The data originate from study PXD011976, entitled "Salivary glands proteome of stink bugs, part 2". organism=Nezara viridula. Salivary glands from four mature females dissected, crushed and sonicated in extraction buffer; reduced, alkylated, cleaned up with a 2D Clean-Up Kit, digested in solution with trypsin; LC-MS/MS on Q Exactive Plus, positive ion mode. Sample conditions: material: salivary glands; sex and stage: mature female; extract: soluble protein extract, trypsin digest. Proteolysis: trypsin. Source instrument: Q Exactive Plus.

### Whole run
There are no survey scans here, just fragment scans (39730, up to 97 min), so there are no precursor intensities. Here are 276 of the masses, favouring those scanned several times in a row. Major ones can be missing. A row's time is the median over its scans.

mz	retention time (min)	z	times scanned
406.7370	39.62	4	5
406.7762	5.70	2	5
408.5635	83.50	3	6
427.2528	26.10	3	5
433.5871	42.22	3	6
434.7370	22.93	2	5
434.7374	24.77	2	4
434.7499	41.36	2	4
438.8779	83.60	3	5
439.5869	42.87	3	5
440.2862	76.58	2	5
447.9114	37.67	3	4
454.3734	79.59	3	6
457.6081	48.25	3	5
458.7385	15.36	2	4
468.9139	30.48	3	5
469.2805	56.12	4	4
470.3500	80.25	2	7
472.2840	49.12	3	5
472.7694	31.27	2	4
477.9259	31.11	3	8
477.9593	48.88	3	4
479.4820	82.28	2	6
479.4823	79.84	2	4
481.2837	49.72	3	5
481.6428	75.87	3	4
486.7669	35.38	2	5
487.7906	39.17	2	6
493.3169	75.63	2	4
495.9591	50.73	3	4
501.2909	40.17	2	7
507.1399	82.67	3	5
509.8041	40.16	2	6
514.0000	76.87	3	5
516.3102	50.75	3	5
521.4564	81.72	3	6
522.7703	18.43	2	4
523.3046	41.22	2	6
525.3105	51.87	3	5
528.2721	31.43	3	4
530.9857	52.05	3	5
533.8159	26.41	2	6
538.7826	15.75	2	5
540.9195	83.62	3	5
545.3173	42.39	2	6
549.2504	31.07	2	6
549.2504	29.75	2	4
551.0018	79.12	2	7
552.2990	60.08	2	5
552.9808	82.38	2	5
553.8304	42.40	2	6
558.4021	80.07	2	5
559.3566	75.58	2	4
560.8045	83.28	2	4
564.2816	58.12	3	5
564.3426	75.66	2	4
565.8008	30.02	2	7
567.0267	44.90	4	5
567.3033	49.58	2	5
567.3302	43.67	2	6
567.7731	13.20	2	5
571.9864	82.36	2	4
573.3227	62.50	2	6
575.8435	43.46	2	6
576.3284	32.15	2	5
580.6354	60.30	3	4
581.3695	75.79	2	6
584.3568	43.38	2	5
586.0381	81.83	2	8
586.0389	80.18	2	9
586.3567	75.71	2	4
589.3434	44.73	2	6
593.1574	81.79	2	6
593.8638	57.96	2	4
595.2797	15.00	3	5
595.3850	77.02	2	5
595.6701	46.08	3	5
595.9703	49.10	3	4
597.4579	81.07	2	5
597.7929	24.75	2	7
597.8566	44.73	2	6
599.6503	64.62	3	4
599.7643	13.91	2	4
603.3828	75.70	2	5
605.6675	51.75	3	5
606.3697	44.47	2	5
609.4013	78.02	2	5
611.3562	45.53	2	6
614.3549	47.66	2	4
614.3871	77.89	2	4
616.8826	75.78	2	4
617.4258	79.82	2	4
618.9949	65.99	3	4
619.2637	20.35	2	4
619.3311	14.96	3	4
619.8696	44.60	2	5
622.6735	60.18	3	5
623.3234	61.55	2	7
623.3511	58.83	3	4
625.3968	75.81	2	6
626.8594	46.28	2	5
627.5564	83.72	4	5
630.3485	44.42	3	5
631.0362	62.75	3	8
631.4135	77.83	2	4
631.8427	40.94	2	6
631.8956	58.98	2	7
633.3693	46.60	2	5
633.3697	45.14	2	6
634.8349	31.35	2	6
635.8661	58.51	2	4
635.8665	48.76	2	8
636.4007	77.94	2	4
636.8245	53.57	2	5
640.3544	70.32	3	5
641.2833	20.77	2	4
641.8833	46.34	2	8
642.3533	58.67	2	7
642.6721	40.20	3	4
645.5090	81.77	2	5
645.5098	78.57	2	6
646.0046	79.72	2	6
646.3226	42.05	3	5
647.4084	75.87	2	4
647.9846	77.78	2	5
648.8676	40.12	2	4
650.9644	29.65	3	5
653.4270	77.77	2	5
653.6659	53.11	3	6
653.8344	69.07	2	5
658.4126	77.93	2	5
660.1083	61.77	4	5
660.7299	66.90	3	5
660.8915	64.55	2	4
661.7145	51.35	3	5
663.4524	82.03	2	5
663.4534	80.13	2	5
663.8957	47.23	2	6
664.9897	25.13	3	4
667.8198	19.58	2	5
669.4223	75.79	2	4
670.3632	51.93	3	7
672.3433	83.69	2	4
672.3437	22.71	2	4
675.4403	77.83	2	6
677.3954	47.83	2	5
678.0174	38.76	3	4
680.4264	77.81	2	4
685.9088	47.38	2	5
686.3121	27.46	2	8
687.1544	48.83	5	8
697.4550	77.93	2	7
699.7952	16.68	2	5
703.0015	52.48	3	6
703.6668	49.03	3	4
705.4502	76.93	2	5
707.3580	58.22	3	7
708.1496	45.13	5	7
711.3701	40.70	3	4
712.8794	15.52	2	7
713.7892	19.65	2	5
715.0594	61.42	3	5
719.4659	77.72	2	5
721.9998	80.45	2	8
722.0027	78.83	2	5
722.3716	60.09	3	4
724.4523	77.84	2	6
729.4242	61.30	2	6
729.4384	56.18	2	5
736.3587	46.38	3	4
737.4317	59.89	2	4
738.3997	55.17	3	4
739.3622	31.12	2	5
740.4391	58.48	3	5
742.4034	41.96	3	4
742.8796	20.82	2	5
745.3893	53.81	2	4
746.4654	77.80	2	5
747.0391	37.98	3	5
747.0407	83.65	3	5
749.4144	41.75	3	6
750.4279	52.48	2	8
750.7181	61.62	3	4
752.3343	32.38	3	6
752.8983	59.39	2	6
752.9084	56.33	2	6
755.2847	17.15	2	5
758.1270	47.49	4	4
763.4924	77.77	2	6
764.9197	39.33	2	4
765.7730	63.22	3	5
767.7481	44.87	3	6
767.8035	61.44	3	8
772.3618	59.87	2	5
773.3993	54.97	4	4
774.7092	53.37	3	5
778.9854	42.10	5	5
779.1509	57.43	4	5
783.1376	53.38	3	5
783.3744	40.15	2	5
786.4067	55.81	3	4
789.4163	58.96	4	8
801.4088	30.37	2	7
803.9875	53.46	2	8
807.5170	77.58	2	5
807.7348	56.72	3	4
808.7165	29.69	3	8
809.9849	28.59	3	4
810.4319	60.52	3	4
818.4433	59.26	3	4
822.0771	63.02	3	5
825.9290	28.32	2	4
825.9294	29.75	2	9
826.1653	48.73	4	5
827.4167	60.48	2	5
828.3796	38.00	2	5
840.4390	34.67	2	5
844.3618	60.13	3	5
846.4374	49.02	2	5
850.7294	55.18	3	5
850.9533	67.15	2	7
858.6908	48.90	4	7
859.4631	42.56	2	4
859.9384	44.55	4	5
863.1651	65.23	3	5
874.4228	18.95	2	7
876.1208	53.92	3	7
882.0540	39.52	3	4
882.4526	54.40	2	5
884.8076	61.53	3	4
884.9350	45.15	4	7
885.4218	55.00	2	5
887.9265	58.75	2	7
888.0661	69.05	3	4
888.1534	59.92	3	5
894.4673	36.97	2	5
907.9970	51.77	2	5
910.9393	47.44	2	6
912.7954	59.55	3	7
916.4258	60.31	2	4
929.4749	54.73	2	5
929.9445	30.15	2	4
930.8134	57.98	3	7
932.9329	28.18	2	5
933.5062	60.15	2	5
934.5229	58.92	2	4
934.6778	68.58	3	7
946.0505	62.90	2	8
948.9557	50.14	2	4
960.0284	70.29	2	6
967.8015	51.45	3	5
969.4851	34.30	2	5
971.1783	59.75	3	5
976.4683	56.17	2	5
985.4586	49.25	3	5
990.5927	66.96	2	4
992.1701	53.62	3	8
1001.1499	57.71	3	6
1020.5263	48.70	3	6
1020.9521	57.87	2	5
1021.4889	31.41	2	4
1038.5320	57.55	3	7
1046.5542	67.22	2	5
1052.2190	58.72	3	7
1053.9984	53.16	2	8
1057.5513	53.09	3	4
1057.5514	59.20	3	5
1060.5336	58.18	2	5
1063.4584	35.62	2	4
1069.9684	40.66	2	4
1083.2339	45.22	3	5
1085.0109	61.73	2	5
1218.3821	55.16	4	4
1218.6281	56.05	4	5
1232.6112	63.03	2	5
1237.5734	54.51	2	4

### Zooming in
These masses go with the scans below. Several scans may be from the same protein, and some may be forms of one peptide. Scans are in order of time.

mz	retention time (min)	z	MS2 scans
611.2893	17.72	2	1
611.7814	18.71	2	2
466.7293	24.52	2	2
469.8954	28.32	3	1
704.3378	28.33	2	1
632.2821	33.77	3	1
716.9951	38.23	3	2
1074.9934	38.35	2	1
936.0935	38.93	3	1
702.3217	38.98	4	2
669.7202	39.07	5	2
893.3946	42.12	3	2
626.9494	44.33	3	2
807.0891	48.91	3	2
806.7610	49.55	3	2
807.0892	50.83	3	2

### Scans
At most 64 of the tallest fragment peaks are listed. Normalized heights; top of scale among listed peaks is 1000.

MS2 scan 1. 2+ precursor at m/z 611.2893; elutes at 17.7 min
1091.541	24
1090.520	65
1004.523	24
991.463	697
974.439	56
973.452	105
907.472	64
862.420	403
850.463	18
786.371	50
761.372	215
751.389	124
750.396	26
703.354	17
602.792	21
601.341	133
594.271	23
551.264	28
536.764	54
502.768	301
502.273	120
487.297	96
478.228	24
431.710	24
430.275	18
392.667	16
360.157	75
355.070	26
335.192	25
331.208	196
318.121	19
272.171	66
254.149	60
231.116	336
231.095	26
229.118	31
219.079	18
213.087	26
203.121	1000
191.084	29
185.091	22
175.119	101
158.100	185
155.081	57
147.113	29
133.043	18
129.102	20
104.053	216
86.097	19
Fragment assignments:
175.119 y1 +R
331.208 y3 +GV
430.275 y4 +V
487.297 y5 +G
601.341 y6 +N
761.372 y7 +C(cam)
862.420 y8 +T
431.710 y8++
991.463 y9 +E
1090.520 y10 +V
231.116 b2 +MV
360.157 b3 +E
973.452 y9-H2O
974.439 y9-NH3
536.764 y10-H2O++
203.121 a2
213.087 internal ET-H2O
229.118 internal VE
231.095 internal ET
104.053 immonium M
133.043 immonium C(cam)
What it could be:
1. MVETC(cam)NGVGVR	very strong, 99%
Protein: alpha-amylase (NEZAVI_LOCUS2885, A0A9P0EDS8)

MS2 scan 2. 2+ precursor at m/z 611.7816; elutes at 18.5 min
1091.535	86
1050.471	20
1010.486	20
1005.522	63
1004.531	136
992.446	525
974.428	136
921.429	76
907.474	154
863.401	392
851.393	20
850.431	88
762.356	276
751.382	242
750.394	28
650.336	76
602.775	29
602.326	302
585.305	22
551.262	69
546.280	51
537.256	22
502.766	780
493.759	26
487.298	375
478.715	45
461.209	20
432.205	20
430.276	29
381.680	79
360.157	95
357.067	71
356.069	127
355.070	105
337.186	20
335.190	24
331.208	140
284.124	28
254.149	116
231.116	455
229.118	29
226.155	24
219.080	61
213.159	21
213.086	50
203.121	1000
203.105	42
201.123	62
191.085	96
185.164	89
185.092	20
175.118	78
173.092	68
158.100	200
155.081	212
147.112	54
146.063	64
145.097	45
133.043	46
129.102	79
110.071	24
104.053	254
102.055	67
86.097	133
Compared with scan 1, this peptide measures about 0.98 Da heavier. Shared peaks include that scan's b2, b3, y1, y3, y4 and y5. Moved by the same mass, divided by the ion's charge: scan 1's y6 to 602.326, y7 to 762.356, y8 to 863.401, y8++ to 432.205, y9 to 992.446.
Fragment assignments:
175.118 y1 +R
331.208 y3 +GV
430.276 y4 +V
487.298 y5 +G
602.326 y6 +N(deam)
762.356 y7 +C(cam)
381.680 y7++
863.401 y8 +T
432.205 y8++
992.446 y9 +E
231.116 b2 +MV
360.157 b3 +E
461.209 b4 +T
585.305 y6-NH3
974.428 y9-H2O
537.256 y10-H2O++
203.121 a2
602.775 p-H2O++
201.123 internal VE-CO
229.118 internal VE
102.055 immonium E
104.053 immonium M
133.043 immonium C(cam)
What it could be:
1. MVETC(cam)N(deam)GVGVR	very strong, 99%
Protein: alpha-amylase (NEZAVI_LOCUS2885, A0A9P0EDS8)

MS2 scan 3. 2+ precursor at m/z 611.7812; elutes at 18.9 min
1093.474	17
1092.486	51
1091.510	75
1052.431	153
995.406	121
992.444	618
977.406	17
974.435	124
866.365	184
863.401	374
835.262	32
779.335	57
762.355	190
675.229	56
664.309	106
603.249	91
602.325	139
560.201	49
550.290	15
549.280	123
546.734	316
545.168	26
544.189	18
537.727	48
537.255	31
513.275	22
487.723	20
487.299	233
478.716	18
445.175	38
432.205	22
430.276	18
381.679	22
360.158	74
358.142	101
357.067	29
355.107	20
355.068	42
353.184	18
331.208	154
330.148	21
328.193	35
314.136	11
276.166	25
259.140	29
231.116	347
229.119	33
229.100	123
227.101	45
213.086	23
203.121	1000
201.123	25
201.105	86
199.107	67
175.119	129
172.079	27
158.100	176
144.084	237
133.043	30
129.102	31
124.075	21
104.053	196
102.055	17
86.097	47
The same precursor as scan 2 and at about the same time. Shared peaks include that scan's y4, y5, y6, y7, y7++, y8, y8++ and y9.
Fragment assignments:
175.119 y1 +R
331.208 y3 +GV
430.276 y4 +V
487.299 y5 +G
602.325 y6 +N(deam)
762.355 y7 +C(cam)
381.679 y7++
863.401 y8 +T
432.205 y8++
992.444 y9 +E
1091.510 y10 +V
231.116 b2 +MV
360.158 b3 +E
974.435 y9-H2O
487.723 y9-H2O++
537.255 y10-H2O++
203.121 a2
201.123 internal VE-CO
229.119 internal VE
102.055 immonium E
104.053 immonium M
133.043 immonium C(cam)
What it could be:
1. MVETC(cam)N(deam)GVGVR	very strong, 99%
Protein: alpha-amylase (NEZAVI_LOCUS2885, A0A9P0EDS8)

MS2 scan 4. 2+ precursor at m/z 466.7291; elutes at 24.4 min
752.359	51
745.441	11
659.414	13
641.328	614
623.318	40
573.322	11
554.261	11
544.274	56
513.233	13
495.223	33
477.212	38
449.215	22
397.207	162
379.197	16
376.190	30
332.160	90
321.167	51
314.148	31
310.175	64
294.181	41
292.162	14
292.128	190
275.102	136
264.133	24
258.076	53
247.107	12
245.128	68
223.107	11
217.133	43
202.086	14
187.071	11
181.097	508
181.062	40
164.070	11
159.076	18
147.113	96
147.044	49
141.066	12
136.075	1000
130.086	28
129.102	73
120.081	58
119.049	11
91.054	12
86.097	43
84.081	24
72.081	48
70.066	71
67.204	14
Fragment assignments:
147.113 y1 +K
310.175 y2 +Y
397.207 y3 +S
544.274 y4 +F
641.328 y5 +P
321.167 y5++
292.128 b2 +YQ
129.102 y1-H2O
130.086 y1-NH3
292.162 y2-H2O
379.197 y3-H2O
623.318 y5-H2O
752.359 y6-NH3
376.190 y6-H2O++
275.102 b2-NH3
264.133 a2
217.133 internal PF-CO
245.128 internal PF
314.148 internal PFS-H2O
332.160 internal PFS
495.223 internal PFSY
70.066 immonium P
84.081 immonium K-NH3
120.081 immonium F
136.075 immonium Y
What it could be:
1. YQPFSYK	very strong, 99%
Protein: alpha-amylase (NEZAVI_LOCUS2885, A0A9P0EDS8)

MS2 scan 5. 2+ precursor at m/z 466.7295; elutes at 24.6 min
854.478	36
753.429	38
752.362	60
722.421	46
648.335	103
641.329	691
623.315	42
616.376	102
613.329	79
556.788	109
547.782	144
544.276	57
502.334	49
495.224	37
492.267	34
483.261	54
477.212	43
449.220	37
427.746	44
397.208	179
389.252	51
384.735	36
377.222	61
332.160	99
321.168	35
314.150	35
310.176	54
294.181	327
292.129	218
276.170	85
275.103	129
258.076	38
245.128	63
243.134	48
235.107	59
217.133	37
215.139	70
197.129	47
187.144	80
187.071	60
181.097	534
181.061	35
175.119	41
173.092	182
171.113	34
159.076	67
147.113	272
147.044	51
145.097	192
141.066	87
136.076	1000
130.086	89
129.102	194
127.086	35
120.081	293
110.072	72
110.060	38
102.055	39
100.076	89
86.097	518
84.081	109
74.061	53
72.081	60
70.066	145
Same precursor as scan 4 and at about the same time. The peaks in common include scan 4's b2, y1, y2, y3, y4, y5 and y5++.
Fragment assignments:
147.113 y1 +K
310.176 y2 +Y
397.208 y3 +S
544.276 y4 +F
641.329 y5 +P
321.168 y5++
292.129 b2 +YQ
129.102 y1-H2O
130.086 y1-NH3
623.315 y5-H2O
752.362 y6-NH3
275.103 b2-NH3
217.133 internal PF-CO
235.107 internal FS
245.128 internal PF
314.150 internal PFS-H2O
332.160 internal PFS
495.224 internal PFSY
70.066 immonium P
84.081 immonium K-NH3
120.081 immonium F
136.076 immonium Y
What it could be:
1. YQPFSYK	very strong, 99%
Protein: alpha-amylase (NEZAVI_LOCUS2885, A0A9P0EDS8)

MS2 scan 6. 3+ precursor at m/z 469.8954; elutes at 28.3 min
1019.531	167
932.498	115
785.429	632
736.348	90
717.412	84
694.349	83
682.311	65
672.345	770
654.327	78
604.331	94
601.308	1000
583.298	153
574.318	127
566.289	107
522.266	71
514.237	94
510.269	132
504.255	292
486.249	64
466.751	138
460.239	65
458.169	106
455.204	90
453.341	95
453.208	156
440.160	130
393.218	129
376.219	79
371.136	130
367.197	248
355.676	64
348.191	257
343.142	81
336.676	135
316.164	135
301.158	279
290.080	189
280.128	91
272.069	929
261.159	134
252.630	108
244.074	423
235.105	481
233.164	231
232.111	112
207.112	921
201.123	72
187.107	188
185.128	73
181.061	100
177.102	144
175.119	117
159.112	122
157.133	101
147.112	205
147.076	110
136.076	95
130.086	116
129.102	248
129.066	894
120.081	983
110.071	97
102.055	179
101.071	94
Fragment assignments:
147.112 y1 +K
367.197 y3 +GY
504.255 y4 +H
252.630 y4++
601.308 y5 +P
301.158 y5++
672.345 y6 +A
336.676 y6++
785.429 y7 +L
393.218 y7++
932.498 y8 +F
466.751 y8++
1019.531 y9 +S
510.269 y9++
290.080 b2 +EC(cam)
129.102 y1-H2O
130.086 y1-NH3
147.076 y2-NH3++
486.249 y4-H2O
272.069 b2-H2O
371.136 b3-H2O
458.169 b4-H2O
102.055 a1
157.133 internal LA-CO
159.112 internal VS-CO
185.128 internal LA
187.107 internal VS
207.112 internal SF-CO
233.164 internal FL-CO
235.105 internal SF
261.159 internal FL
348.191 internal SFL
455.204 internal PHGY
110.071 immonium H
120.081 immonium F
136.076 immonium Y
What it could be:
1. EC(cam)VSFLAPHGYK	very strong, 99%
Protein: alpha-amylase (NEZAVI_LOCUS2885, A0A9P0EDS8)

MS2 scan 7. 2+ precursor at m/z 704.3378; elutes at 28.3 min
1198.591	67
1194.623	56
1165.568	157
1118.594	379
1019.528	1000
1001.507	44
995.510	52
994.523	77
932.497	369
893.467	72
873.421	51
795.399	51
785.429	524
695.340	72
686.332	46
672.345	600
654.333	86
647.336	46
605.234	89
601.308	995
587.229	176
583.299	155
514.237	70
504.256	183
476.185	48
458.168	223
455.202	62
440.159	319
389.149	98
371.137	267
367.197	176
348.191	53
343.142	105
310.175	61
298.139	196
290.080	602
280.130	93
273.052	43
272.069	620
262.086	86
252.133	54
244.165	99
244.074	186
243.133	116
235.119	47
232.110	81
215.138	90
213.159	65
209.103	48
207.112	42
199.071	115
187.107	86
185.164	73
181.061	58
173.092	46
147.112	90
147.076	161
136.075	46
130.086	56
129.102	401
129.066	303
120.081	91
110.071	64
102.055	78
The same neutral mass as scan 6, in a different charge state and at about the same time. The peaks in common include scan 6's y1, y3, y4, y5, y6, y7, y8 and y9.
Fragment assignments:
147.112 y1 +K
310.175 y2 +Y
367.197 y3 +G
504.256 y4 +H
601.308 y5 +P
672.345 y6 +A
785.429 y7 +L
932.497 y8 +F
1019.528 y9 +S
1118.594 y10 +V
290.080 b2 +EC(cam)
389.149 b3 +V
476.185 b4 +S
129.102 y1-H2O
130.086 y1-NH3
272.069 b2-H2O
371.137 b3-H2O
458.168 b4-H2O
605.234 b5-H2O
102.055 a1
262.086 a2
695.340 p-H2O++
187.107 internal VS
235.119 internal PH
348.191 internal SFL
455.202 internal PHGY
110.071 immonium H
120.081 immonium F
136.075 immonium Y
What it could be:
1. EC(cam)VSFLAPHGYK	very strong, 99%
Protein: alpha-amylase (NEZAVI_LOCUS2885, A0A9P0EDS8)

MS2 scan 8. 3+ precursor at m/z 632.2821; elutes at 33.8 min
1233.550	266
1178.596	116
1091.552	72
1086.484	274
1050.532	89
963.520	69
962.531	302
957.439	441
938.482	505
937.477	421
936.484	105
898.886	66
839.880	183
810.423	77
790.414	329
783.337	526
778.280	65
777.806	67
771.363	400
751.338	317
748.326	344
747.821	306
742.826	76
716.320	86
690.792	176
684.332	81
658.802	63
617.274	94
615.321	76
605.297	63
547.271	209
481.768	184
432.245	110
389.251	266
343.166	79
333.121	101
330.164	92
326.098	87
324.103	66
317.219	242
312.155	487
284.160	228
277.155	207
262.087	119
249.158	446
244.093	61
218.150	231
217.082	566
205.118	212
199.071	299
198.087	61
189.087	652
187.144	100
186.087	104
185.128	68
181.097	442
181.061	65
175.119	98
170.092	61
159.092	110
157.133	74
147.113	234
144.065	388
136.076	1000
Fragment assignments:
147.113 y1 +K
218.150 y2 +A
317.219 y3 +V
432.245 y4 +D
547.271 y5 +D
684.332 y6 +H
771.363 y7 +S
957.439 y8 +W
1086.484 y9 +E
1233.550 y10 +F
617.274 y10++
690.792 y11++ +M(ox)
747.821 y12++ +N
783.337 y13++ +A
839.880 y14++ +I
217.082 b2 +DT
330.164 b3 +I
658.802 y11-CH4SO++
751.338 y13-CH4SO++
199.071 b2-H2O
312.155 b3-H2O
189.087 a2
157.133 internal IA-CO
185.128 internal IA
186.087 internal AN
262.087 internal NM(ox)
333.121 internal ANM(ox)
159.092 immonium W
748.326 y12++ isotope
What it could be:
1. DTIANM(ox)FEWSHDDVAK	very strong, 99%
Protein: alpha-amylase (NEZAVI_LOCUS2885, A0A9P0EDS8)

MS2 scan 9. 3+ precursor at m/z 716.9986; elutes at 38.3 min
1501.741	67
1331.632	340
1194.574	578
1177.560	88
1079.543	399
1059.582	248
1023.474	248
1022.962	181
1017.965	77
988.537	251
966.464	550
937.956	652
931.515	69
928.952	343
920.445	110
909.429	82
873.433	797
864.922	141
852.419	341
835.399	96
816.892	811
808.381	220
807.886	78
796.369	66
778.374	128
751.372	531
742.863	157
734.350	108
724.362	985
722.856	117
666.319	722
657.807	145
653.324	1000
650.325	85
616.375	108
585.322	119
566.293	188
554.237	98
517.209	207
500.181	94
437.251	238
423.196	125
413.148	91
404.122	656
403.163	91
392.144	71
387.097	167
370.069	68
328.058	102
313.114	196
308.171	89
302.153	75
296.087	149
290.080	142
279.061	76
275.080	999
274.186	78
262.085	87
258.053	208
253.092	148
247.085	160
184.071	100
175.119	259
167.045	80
Fragment assignments:
175.119 y1 +R
274.186 y2 +V
437.251 y3 +Y
566.293 y4 +E
653.324 y5 +S
724.362 y6 +A
852.419 y7 +Q
966.464 y8 +N
1079.543 y9 +L
1194.574 y10 +D
1331.632 y11 +H
666.319 y11++
722.856 y12++ +L
1501.741 y13 +G
751.372 y13++
816.892 y14++ +M
873.433 y15++ +L
937.956 y16++ +E
1017.965 y17++ +C(cam)
275.080 b2 +NC(cam)
404.122 b3 +E
517.209 b4 +L
835.399 y7-NH3
657.807 y11-NH3++
742.863 y13-NH3++
807.886 y14-H2O++
808.381 y14-NH3++
864.922 y15-NH3++
928.952 y16-H2O++
258.053 b2-NH3
387.097 b3-NH3
500.181 b4-NH3
247.085 a2
253.092 internal HD
262.085 internal C(cam)E-CO
290.080 internal C(cam)E
302.153 internal LMG
308.171 internal GLH
403.163 internal C(cam)EL
423.196 internal GLHD
What it could be:
1. NC(cam)ELMGLHDLNQASEYVR	very strong, 99%
Protein: alpha-amylase (NEZAVI_LOCUS2885, A0A9P0EDS8)

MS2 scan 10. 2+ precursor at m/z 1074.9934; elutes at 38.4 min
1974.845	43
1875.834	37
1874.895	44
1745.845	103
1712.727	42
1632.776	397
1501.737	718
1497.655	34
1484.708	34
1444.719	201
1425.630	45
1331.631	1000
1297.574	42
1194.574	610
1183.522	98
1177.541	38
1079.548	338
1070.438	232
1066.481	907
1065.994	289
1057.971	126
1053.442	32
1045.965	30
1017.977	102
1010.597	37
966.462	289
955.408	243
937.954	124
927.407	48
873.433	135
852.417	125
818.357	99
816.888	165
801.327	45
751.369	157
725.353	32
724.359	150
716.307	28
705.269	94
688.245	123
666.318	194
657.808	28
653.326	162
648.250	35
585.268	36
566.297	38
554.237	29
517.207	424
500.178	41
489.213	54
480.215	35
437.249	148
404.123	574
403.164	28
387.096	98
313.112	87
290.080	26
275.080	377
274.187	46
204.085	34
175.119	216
Same neutral mass as scan 9, at another charge and at about the same time. Recurring here: scan 9's y11, y11++, y13, y13++, y14++, y15++, y16++ and y17++.
Fragment assignments:
175.119 y1 +R
274.187 y2 +V
437.249 y3 +Y
566.297 y4 +E
653.326 y5 +S
724.359 y6 +A
852.417 y7 +Q
966.462 y8 +N
1079.548 y9 +L
1194.574 y10 +D
1331.631 y11 +H
666.318 y11++
1444.719 y12 +L
1501.737 y13 +G
751.369 y13++
1632.776 y14 +M
816.888 y14++
1745.845 y15 +L
873.433 y15++
1874.895 y16 +E
937.954 y16++
1017.977 y17++ +C(cam)
275.080 b2 +NC(cam)
404.123 b3 +E
517.207 b4 +L
648.250 b5 +M
705.269 b6 +G
818.357 b7 +L
955.408 b8 +H
1070.438 b9 +D
1183.522 b10 +L
1297.574 b11 +N
1425.630 b12 +Q
1712.727 b15 +ASE
1974.845 b17 +YV
1177.541 y10-NH3
657.808 y11-NH3++
1484.708 y13-NH3
387.096 b3-NH3
500.178 b4-NH3
688.245 b6-NH3
801.327 b7-NH3
489.213 a4
1065.994 p-H2O++
1066.481 p-NH3++
290.080 internal C(cam)E
403.164 internal C(cam)EL
What it could be:
1. NC(cam)ELMGLHDLNQASEYVR	very strong, 99%
Protein: alpha-amylase (NEZAVI_LOCUS2885, A0A9P0EDS8)

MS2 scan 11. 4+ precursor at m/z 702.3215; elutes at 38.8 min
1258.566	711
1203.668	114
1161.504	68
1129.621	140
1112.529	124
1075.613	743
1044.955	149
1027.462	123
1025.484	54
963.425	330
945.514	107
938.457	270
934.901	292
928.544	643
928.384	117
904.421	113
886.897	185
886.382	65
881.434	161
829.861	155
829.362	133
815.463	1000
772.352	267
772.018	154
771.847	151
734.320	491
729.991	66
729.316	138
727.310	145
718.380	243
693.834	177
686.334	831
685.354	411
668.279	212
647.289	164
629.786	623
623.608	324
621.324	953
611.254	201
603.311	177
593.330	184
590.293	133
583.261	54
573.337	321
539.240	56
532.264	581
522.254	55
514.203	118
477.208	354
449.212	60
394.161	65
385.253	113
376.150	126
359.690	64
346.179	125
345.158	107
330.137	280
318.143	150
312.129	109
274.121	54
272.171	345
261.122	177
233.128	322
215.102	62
Fragment assignments:
346.179 y3 +GNR
532.264 y4 +W
647.289 y5 +D
734.320 y6 +S
904.421 y8 +GI
1161.504 y10 +PC(cam)
1258.566 y11 +P
629.786 y11++
771.847 y13++ +FH
829.362 y14++ +D
886.382 y15++ +N
934.901 y16++ +P
623.608 y16+++
963.425 y17++ +G
1044.955 y18++ +Y
729.316 y19+++ +P
522.254 b4
621.324 b5 +V
718.380 b6 +P
359.690 b6++
881.434 b7 +Y
938.457 b8 +G
603.311 b5-H2O
593.330 a5
233.128 internal PY-CO
261.122 internal PY
318.143 internal PYG
376.150 internal YTE-H2O
394.161 internal YTE
514.203 internal NDFH
611.254 internal PNDFH
772.352 y13++ isotope
829.861 y14++ isotope
What it could be:
1. KYTEVPYGPNDFHPPC(cam)GISDWGNR	very strong, 99%
Protein: alpha-amylase (NEZAVI_LOCUS2885, A0A9P0EDS8)

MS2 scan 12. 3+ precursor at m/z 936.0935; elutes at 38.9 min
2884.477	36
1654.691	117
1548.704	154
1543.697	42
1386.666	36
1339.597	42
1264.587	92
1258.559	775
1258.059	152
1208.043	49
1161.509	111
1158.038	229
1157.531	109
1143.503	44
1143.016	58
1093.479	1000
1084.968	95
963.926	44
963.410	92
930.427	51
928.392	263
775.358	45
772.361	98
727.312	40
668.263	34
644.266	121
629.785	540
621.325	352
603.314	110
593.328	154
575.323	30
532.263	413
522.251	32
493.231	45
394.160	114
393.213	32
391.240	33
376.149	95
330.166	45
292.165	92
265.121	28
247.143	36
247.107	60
Same neutral mass as scan 11, in a different charge state and at about the same time. Recurring here: that scan's b4, b5, y4, y10, y11, y11++ and y17++.
Fragment assignments:
532.263 y4
1161.509 y10
1258.559 y11 +P
629.785 y11++
963.410 y17++
1093.479 y19++ +PY
1143.016 y20++ +V
1258.059 y22++ +TE
1339.597 y23++ +Y
292.165 b2 +KY
393.213 b3 +T
522.251 b4 +E
621.325 b5 +V
1264.587 b11
1548.704 b13 +FH
1143.503 y10-H2O
1084.968 y19-NH3++
603.314 b5-H2O
593.328 a5
930.427 p-NH3+++
330.166 internal TEV
376.149 internal YTE-H2O
394.160 internal YTE
493.231 internal YTEV
644.266 internal PYGPND
What it could be:
1. KYTEVPYGPNDFHPPC(cam)GISDWGNR	strong, 90%
Protein: alpha-amylase (NEZAVI_LOCUS2885, A0A9P0EDS8)

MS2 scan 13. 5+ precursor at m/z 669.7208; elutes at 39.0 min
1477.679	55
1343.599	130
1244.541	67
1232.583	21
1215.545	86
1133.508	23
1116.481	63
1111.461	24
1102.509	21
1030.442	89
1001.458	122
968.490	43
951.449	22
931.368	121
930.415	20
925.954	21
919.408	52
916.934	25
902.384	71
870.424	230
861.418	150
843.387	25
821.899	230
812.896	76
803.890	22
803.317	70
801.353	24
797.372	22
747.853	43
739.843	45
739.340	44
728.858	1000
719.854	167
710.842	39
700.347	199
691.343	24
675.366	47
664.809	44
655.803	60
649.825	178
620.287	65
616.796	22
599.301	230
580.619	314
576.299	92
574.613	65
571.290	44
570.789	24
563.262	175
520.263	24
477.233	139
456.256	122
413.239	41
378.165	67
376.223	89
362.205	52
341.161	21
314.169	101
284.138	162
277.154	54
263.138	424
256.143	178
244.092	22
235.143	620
Fragment assignments:
456.256 y4
968.490 y9
520.263 y10++ +A
570.789 y11++ +T
599.301 y12++ +G
649.825 y13++ +T
700.347 y14++ +T
728.858 y15++ +G
821.899 y16++ +W
870.424 y17++ +P
580.619 y17+++
263.138 b2 +VY
362.205 b3 +V
477.233 b4 +D
576.299 b5 +V
675.366 b6 +V
1477.679 b13
739.340 b13++
691.343 y14-H2O++
719.854 y15-H2O++
812.896 y16-H2O++
861.418 y17-H2O++
843.387 b15-NH3++
235.143 a2
244.092 internal DQ
256.143 internal PW-CO
284.138 internal PW
314.169 internal VDV
341.161 internal PWG
378.165 internal YVD
413.239 internal VDVV
739.843 b13++ isotope
What it could be:
1. VYVDVVFNHMSADQPWGTTGTAGSRPDTHAK	very strong, 99%
Protein: alpha-amylase (NEZAVI_LOCUS2885, A0A9P0EDS8)

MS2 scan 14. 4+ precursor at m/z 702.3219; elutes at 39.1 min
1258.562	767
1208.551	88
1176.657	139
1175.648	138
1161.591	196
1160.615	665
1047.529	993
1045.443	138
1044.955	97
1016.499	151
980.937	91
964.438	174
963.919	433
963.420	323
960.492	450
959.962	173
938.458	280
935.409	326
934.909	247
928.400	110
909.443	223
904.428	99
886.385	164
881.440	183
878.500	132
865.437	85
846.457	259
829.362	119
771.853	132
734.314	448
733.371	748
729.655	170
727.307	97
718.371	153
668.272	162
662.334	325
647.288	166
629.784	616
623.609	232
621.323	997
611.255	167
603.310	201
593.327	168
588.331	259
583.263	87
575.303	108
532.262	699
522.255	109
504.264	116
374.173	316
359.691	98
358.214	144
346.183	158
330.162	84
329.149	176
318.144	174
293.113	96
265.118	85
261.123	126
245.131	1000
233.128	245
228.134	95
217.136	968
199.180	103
Same neutral mass as scan 12, at another charge and at about the same time. Shared peaks include that scan's b4, b5, y4, y11, y11++ and y17++.
Fragment assignments:
346.183 y3 +GNR
532.262 y4 +W
647.288 y5 +D
734.314 y6 +S
904.428 y8 +GI
1258.562 y11 +PPC(cam)
629.784 y11++
771.853 y13++ +FH
829.362 y14++ +D
886.385 y15++ +N
934.909 y16++ +P
623.609 y16+++
963.420 y17++ +G
1044.955 y18++ +Y
522.255 b4
621.323 b5 +V
718.371 b6 +P
359.691 b6++
881.440 b7 +Y
938.458 b8 +G
603.310 b5-H2O
593.327 a5
318.144 internal PYG
611.255 internal PNDFH
935.409 y16++ isotope
963.919 y17++ isotope
What it could be:
1. KYTEVPYGPNDFHPPC(cam)GISDWGNR	very strong, 99%
Protein: alpha-amylase (NEZAVI_LOCUS2885, A0A9P0EDS8)

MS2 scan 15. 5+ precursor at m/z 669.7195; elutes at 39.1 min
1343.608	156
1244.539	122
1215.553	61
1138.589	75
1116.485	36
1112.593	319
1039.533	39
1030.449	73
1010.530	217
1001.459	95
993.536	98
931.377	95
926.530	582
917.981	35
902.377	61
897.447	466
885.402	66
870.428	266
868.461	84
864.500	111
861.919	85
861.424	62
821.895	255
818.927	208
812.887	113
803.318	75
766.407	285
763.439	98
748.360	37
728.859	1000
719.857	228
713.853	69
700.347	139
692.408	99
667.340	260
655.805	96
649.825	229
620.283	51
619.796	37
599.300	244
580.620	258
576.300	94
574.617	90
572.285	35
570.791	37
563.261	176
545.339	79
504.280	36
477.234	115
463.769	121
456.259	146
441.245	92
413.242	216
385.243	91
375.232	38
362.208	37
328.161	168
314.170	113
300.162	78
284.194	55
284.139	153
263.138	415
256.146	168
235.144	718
The same precursor as scan 13 and at about the same time. Recurring here: that scan's y11++, y12++, y13++, y14++, y15++, y16++, y17++ and y17+++.
Fragment assignments:
456.259 y4
1039.533 y10
570.791 y11++ +T
599.300 y12++ +G
649.825 y13++ +T
700.347 y14++ +T
728.859 y15++ +G
821.895 y16++ +W
870.428 y17++ +P
580.620 y17+++
263.138 b2 +VY
362.208 b3 +V
477.234 b4 +D
576.300 b5 +V
719.857 y15-H2O++
812.887 y16-H2O++
861.424 y17-H2O++
861.919 y17-NH3++
235.144 a2
256.146 internal PW-CO
284.139 internal PW
314.170 internal VDV
What it could be:
1. VYVDVVFNHMSADQPWGTTGTAGSRPDTHAK	strong, 90%
Protein: alpha-amylase (NEZAVI_LOCUS2885, A0A9P0EDS8)

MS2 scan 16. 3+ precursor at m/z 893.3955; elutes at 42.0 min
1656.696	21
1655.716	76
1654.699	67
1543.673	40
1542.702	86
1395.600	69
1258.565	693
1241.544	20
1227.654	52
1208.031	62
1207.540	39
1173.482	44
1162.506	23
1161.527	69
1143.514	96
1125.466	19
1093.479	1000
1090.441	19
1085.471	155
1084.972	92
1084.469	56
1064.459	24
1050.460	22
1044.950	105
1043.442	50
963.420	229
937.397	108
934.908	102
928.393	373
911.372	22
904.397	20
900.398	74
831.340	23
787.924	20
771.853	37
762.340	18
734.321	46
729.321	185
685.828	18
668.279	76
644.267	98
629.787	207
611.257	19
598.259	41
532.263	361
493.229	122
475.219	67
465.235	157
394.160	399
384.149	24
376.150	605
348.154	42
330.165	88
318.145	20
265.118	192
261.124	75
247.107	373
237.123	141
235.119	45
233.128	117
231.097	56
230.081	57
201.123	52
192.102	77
Relative to scan 11, the neutral mass is about 128.09 Da lighter. Recurring here: that scan's y4, y6, y11, y11++, y13++, y16++, y17++ and y18++. Moved by the same mass: that scan's b4 to 394.160 (b3 here), b5 to 493.229 (b4 here).
Fragment assignments:
532.263 y4
734.321 y6 +SD
1064.459 y9 +C(cam)GI
1258.565 y11 +PP
629.787 y11++
1542.702 y13 +FH
771.853 y13++
934.908 y16++ +PND
963.420 y17++ +G
1044.950 y18++ +Y
1093.479 y19++ +P
762.340 y20+++ +V
1207.540 y21++ +E
265.118 b2 +YT
394.160 b3 +E
493.229 b4 +V
1241.544 y11-NH3
1084.469 y19-H2O++
1084.972 y19-NH3++
247.107 b2-H2O
376.150 b3-H2O
475.219 b4-H2O
237.123 a2
465.235 a4
201.123 internal IS
231.097 internal TE
233.128 internal PY-CO
235.119 internal HP
261.124 internal PY
318.145 internal PYG
330.165 internal TEV
384.149 internal GPND
611.257 internal PNDFH
644.267 internal PYGPND
1085.471 y19-NH3++ isotope
What it could be:
1. YTEVPYGPNDFHPPC(cam)GISDWGNR	very strong, 99%
Protein: alpha-amylase (NEZAVI_LOCUS2885, A0A9P0EDS8)

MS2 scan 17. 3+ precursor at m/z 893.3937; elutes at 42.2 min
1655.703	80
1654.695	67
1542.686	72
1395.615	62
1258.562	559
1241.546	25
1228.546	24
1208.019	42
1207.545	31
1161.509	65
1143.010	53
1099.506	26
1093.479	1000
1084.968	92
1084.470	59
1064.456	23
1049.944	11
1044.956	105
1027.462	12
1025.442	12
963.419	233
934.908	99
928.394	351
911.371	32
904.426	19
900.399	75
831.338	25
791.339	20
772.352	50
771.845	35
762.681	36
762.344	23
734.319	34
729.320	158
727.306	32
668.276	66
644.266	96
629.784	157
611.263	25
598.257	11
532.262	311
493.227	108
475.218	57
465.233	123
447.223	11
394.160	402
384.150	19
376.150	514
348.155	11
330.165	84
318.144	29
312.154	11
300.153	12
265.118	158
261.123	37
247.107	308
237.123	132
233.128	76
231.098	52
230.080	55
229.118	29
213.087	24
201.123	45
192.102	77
The same precursor as scan 16 and at about the same time. The peaks in common include scan 16's y11++, y13, y13++, y16++, y17++, y18++, y19++ and y20+++.
Fragment assignments:
532.262 y4
734.319 y6 +SD
904.426 y8 +GI
1064.456 y9 +C(cam)
1161.509 y10 +P
1258.562 y11 +P
629.784 y11++
1395.615 y12 +H
1542.686 y13 +F
771.845 y13++
934.908 y16++ +PND
963.419 y17++ +G
1044.956 y18++ +Y
1093.479 y19++ +P
1143.010 y20++ +V
762.344 y20+++
265.118 b2 +YT
394.160 b3 +E
493.227 b4 +V
1084.470 y19-H2O++
1084.968 y19-NH3++
247.107 b2-H2O
376.150 b3-H2O
475.218 b4-H2O
237.123 a2
465.233 a4
201.123 internal IS
213.087 internal TE-H2O
229.118 internal EV
231.098 internal TE
233.128 internal PY-CO
261.123 internal PY
312.154 internal TEV-H2O
318.144 internal PYG
330.165 internal TEV
384.150 internal GPND
644.266 internal PYGPND
762.681 y20+++ isotope
772.352 y13++ isotope
What it could be:
1. YTEVPYGPNDFHPPC(cam)GISDWGNR	very strong, 99%
Protein: alpha-amylase (NEZAVI_LOCUS2885, A0A9P0EDS8)

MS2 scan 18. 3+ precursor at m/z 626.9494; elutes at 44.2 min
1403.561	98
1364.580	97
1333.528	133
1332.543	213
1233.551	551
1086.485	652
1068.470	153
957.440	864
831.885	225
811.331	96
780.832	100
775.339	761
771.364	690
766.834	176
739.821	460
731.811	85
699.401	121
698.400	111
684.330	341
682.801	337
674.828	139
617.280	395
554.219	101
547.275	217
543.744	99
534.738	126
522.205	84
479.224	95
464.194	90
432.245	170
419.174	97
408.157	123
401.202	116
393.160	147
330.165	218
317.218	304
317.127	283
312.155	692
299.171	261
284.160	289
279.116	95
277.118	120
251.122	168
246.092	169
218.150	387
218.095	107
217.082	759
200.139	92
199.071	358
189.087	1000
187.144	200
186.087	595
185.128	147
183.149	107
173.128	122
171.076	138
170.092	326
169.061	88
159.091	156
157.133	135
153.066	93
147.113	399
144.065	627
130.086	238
Compared with scan 8, the neutral mass is about 16.00 Da lighter. Recurring here: that scan's y4, y5, y6, y7, y8, y9, y10 and y10++. Moved by the same mass, divided by the ion's charge: that scan's y11++ to 682.801, y12++ to 739.821, y13++ to 775.339, y14++ to 831.885.
Fragment assignments:
147.113 y1 +K
218.150 y2 +A
317.218 y3 +V
432.245 y4 +D
547.275 y5 +D
684.330 y6 +H
771.364 y7 +S
957.440 y8 +W
479.224 y8++
1086.485 y9 +E
543.744 y9++
1233.551 y10 +F
617.280 y10++
1364.580 y11 +M
682.801 y11++
739.821 y12++ +N
775.339 y13++ +A
831.885 y14++ +I
217.082 b2 +DT
330.165 b3 +I
401.202 b4 +A
130.086 y1-NH3
200.139 y2-H2O
1068.470 y9-H2O
534.738 y9-H2O++
766.834 y13-NH3++
199.071 b2-H2O
312.155 b3-H2O
189.087 a2
157.133 internal IA-CO
185.128 internal IA
186.087 internal AN
218.095 internal NM-CO
246.092 internal NM
251.122 internal MF-CO
277.118 internal FE
279.116 internal MF
299.171 internal IAN
317.127 internal ANM
393.160 internal NMF
408.157 internal MFE
464.194 internal ANMF
522.205 internal NMFE
159.091 immonium W
What it could be:
1. DTIANMFEWSHDDVAK	very strong, 99%
Protein: alpha-amylase (NEZAVI_LOCUS2885, A0A9P0EDS8)

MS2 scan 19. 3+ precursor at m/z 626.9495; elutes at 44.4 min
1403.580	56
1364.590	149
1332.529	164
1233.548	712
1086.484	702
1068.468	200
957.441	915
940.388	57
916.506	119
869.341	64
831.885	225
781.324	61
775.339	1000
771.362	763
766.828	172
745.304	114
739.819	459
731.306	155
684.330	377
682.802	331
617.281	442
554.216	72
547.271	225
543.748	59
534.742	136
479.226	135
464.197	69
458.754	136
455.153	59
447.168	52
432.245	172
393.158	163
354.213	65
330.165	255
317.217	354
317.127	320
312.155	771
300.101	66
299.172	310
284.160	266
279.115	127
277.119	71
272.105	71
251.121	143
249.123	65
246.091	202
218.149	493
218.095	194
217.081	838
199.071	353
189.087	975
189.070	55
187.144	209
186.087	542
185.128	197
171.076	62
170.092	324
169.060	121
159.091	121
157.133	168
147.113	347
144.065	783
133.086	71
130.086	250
Same precursor as scan 18 and at about the same time. The peaks in common include that scan's y9++, y10, y10++, y11, y11++, y12++, y13++ and y14++.
Fragment assignments:
147.113 y1 +K
218.149 y2 +A
317.217 y3 +V
432.245 y4 +D
547.271 y5 +D
684.330 y6 +H
771.362 y7 +S
957.441 y8 +W
479.226 y8++
1086.484 y9 +E
543.748 y9++
1233.548 y10 +F
617.281 y10++
1364.590 y11 +M
682.802 y11++
739.819 y12++ +N
775.339 y13++ +A
831.885 y14++ +I
217.081 b2 +DT
330.165 b3 +I
130.086 y1-NH3
1068.468 y9-H2O
534.742 y9-H2O++
731.306 y12-NH3++
766.828 y13-NH3++
199.071 b2-H2O
312.155 b3-H2O
189.087 a2
157.133 internal IA-CO
185.128 internal IA
186.087 internal AN
218.095 internal NM-CO
246.091 internal NM
249.123 internal FE-CO
251.121 internal MF-CO
277.119 internal FE
279.115 internal MF
299.172 internal IAN
317.127 internal ANM
393.158 internal NMF
455.153 internal SHDD
464.197 internal ANMF
159.091 immonium W
What it could be:
1. DTIANMFEWSHDDVAK	very strong, 99%
Protein: alpha-amylase (NEZAVI_LOCUS2885, A0A9P0EDS8)

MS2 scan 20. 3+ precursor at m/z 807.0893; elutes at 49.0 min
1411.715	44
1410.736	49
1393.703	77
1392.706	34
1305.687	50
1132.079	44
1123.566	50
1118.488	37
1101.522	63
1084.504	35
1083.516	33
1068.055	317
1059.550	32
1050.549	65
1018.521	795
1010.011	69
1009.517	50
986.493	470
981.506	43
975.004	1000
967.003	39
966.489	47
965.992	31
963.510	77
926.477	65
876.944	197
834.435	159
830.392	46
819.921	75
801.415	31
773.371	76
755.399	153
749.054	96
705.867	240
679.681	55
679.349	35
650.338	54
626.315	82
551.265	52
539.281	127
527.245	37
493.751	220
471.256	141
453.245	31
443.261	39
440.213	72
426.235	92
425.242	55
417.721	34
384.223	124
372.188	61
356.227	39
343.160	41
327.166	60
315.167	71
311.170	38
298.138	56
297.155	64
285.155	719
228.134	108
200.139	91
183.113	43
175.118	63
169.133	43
Fragment assignments:
175.118 y1 +R
773.371 y5
986.493 y7 +GR
493.751 y7++
1101.522 y8 +N(deam)
551.265 y8++
1410.736 y11 +PVL
705.867 y11++
755.399 y12++ +V
819.921 y13++ +E
876.944 y14++ +N
926.477 y15++ +V
975.004 y16++ +P
1018.521 y17++ +S
1068.055 y18++ +V
1132.079 y19++ +Q
285.155 b3 +GVQ
384.223 b4 +V
471.256 b5 +S
1083.516 y8-H2O
1084.504 y8-NH3
1392.706 y11-H2O
1393.703 y11-NH3
965.992 y16-H2O++
966.489 y16-NH3++
1010.011 y17-NH3++
1059.550 y18-NH3++
1123.566 y19-NH3++
453.245 b5-H2O
356.227 a4
443.261 a5
801.415 p-NH3+++
200.139 internal VQ-CO
228.134 internal VQ
297.155 internal QVS-H2O
311.170 internal PVN
315.167 internal QVS
343.160 internal VNE
425.242 internal EVPV
440.213 internal PVNE
539.281 internal PVNEV
626.315 internal RPWW
What it could be:
1. GVQVSPVNEVPVLN(deam)GRPWWER	very strong, 99%
Protein: alpha-amylase (NEZAVI_LOCUS2885, A0A9P0EDS8)

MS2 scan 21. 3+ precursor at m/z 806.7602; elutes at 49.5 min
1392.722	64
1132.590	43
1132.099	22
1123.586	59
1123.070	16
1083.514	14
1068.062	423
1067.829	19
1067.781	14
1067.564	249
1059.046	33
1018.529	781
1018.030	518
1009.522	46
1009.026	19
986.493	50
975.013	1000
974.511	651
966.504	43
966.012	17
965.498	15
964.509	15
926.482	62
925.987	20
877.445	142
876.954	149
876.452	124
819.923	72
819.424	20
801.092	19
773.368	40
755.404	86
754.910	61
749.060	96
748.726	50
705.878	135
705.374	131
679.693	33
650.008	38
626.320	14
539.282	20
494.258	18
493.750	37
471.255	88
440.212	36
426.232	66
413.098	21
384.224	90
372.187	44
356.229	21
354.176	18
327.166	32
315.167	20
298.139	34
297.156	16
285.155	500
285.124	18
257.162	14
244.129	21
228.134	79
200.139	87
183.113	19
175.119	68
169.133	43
Relative to scan 20, the neutral mass is about 0.99 Da lighter. Shared peaks include that scan's b3, b4, b5, y1, y5, y7 and y7++. Shifted by that mass, divided by the ion's charge: that scan's y11++ to 705.374, y12++ to 754.910, y13++ to 819.424, y14++ to 876.452, y15++ to 925.987.
Fragment assignments:
175.119 y1 +R
773.368 y5
986.493 y7 +GR
493.750 y7++
705.374 y11++
754.910 y12++ +V
819.424 y13++ +E
876.452 y14++ +N
925.987 y15++ +V
974.511 y16++ +P
1018.030 y17++ +S
1067.564 y18++ +V
285.155 b3 +GVQ
384.224 b4 +V
471.255 b5 +S
1009.522 b10
1083.514 y8-NH3
1392.722 y11-NH3
965.498 y16-H2O++
1009.026 y17-H2O++
1059.046 y18-NH3++
1123.070 y19-NH3++
257.162 a3
356.229 a4
801.092 p-NH3+++
200.139 internal VQ-CO
228.134 internal VQ
297.156 internal QVS-H2O
315.167 internal QVS
440.212 internal PVNE
539.282 internal PVNEV
626.320 internal RPWW
705.878 y11++ isotope
876.954 y14++ isotope
975.013 y16++ isotope
1018.529 y17++ isotope
1068.062 y18++ isotope
What it could be:
1. GVQVSPVNEVPVLNGRPWWER	very strong, 99%
Protein: alpha-amylase (NEZAVI_LOCUS2885, A0A9P0EDS8)

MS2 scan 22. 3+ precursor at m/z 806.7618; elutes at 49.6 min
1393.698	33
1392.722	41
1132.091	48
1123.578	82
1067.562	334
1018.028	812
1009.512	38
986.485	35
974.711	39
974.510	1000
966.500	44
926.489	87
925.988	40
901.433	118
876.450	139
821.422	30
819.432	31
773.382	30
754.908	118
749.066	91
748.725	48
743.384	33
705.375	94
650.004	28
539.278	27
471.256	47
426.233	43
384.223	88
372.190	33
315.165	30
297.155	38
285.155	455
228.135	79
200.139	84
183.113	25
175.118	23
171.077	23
The same precursor as scan 21 and at about the same time. Recurring here: that scan's y11++, y12++, y13++, y14++, y15++, y16++, y17++ and y18++.
Fragment assignments:
175.118 y1 +R
986.485 y7
705.375 y11++
754.908 y12++ +V
819.432 y13++ +E
876.450 y14++ +N
925.988 y15++ +V
974.510 y16++ +P
1018.028 y17++ +S
1067.562 y18++ +V
285.155 b3 +GVQ
384.223 b4 +V
471.256 b5 +S
1392.722 y11-NH3
200.139 internal VQ-CO
228.135 internal VQ
297.155 internal QVS-H2O
315.165 internal QVS
539.278 internal PVNEV
926.489 y15++ isotope
What it could be:
1. GVQVSPVNEVPVLNGRPWWER	very strong, 99%
Protein: alpha-amylase (NEZAVI_LOCUS2885, A0A9P0EDS8)

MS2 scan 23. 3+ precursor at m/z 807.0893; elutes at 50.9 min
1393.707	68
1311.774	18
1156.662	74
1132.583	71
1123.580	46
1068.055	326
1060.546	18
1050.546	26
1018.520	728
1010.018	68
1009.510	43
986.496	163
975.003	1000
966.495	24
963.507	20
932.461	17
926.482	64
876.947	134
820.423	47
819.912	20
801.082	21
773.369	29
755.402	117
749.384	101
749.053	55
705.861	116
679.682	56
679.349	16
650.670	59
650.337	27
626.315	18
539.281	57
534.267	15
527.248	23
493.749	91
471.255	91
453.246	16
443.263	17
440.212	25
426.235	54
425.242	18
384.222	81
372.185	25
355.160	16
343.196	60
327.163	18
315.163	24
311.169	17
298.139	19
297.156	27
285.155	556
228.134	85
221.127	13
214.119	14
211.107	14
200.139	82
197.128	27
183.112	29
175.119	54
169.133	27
Same precursor as scan 20, but 2 min later. Recurring here: scan 20's y11++, y12++, y13++, y14++, y15++, y16++, y17++ and y18++.
Fragment assignments:
175.119 y1 +R
773.369 y5
986.496 y7 +GR
493.749 y7++
705.861 y11++
755.402 y12++ +V
819.912 y13++ +E
876.947 y14++ +N
926.482 y15++ +V
975.003 y16++ +P
1018.520 y17++ +S
1068.055 y18++ +V
285.155 b3 +GVQ
384.222 b4 +V
471.255 b5 +S
1393.707 y11-NH3
966.495 y16-NH3++
1009.510 y17-H2O++
1010.018 y17-NH3++
1123.580 y19-NH3++
453.246 b5-H2O
443.263 a5
801.082 p-H2O+++
169.133 internal PV-CO
197.128 internal PV
200.139 internal VQ-CO
214.119 internal VN
228.134 internal VQ
297.156 internal QVS-H2O
311.169 internal PVN
315.163 internal QVS
425.242 internal EVPV
440.212 internal PVNE
539.281 internal PVNEV
626.315 internal RPWW
What it could be:
1. GVQVSPVNEVPVLN(deam)GRPWWER	very strong, 98%
Protein: alpha-amylase (NEZAVI_LOCUS2885, A0A9P0EDS8)

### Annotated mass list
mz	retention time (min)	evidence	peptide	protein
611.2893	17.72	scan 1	MVETC(cam)NGVGVR	alpha-amylase (A0A9P0EDS8)
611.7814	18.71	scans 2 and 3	MVETC(cam)N(deam)GVGVR	alpha-amylase (A0A9P0EDS8)
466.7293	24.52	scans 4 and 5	YQPFSYK	alpha-amylase (A0A9P0EDS8)
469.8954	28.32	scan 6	EC(cam)VSFLAPHGYK	alpha-amylase (A0A9P0EDS8)
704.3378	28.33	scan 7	EC(cam)VSFLAPHGYK	alpha-amylase (A0A9P0EDS8)
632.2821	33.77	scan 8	DTIANM(ox)FEWSHDDVAK	alpha-amylase (A0A9P0EDS8)
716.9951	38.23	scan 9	NC(cam)ELMGLHDLNQASEYVR	alpha-amylase (A0A9P0EDS8)
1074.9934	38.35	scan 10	NC(cam)ELMGLHDLNQASEYVR	alpha-amylase (A0A9P0EDS8)
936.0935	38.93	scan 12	KYTEVPYGPNDFHPPC(cam)GISDWGNR	alpha-amylase (A0A9P0EDS8)
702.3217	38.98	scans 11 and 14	KYTEVPYGPNDFHPPC(cam)GISDWGNR	alpha-amylase (A0A9P0EDS8)
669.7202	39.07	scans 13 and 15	VYVDVVFNHMSADQPWGTTGTAGSRPDTHAK	alpha-amylase (A0A9P0EDS8)
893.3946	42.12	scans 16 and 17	YTEVPYGPNDFHPPC(cam)GISDWGNR	alpha-amylase (A0A9P0EDS8)
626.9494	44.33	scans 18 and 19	DTIANMFEWSHDDVAK	alpha-amylase (A0A9P0EDS8)
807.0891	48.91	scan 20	GVQVSPVNEVPVLN(deam)GRPWWER	alpha-amylase (A0A9P0EDS8)
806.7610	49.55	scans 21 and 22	GVQVSPVNEVPVLNGRPWWER	alpha-amylase (A0A9P0EDS8)
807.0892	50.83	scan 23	GVQVSPVNEVPVLN(deam)GRPWWER	alpha-amylase (A0A9P0EDS8)

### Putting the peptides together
- Scans 1, 2, 3, 4, 5, 6, 7, 8, 9, 10, 11, 12, 13, 14, 15, 16, 17, 18, 19, 20, 21, 22 and 23: 9 peptides of alpha-amylase (NEZAVI_LOCUS2885, A0A9P0EDS8). These scans cover residues 17-72, 86-151 and 156-173 of its 962 residues.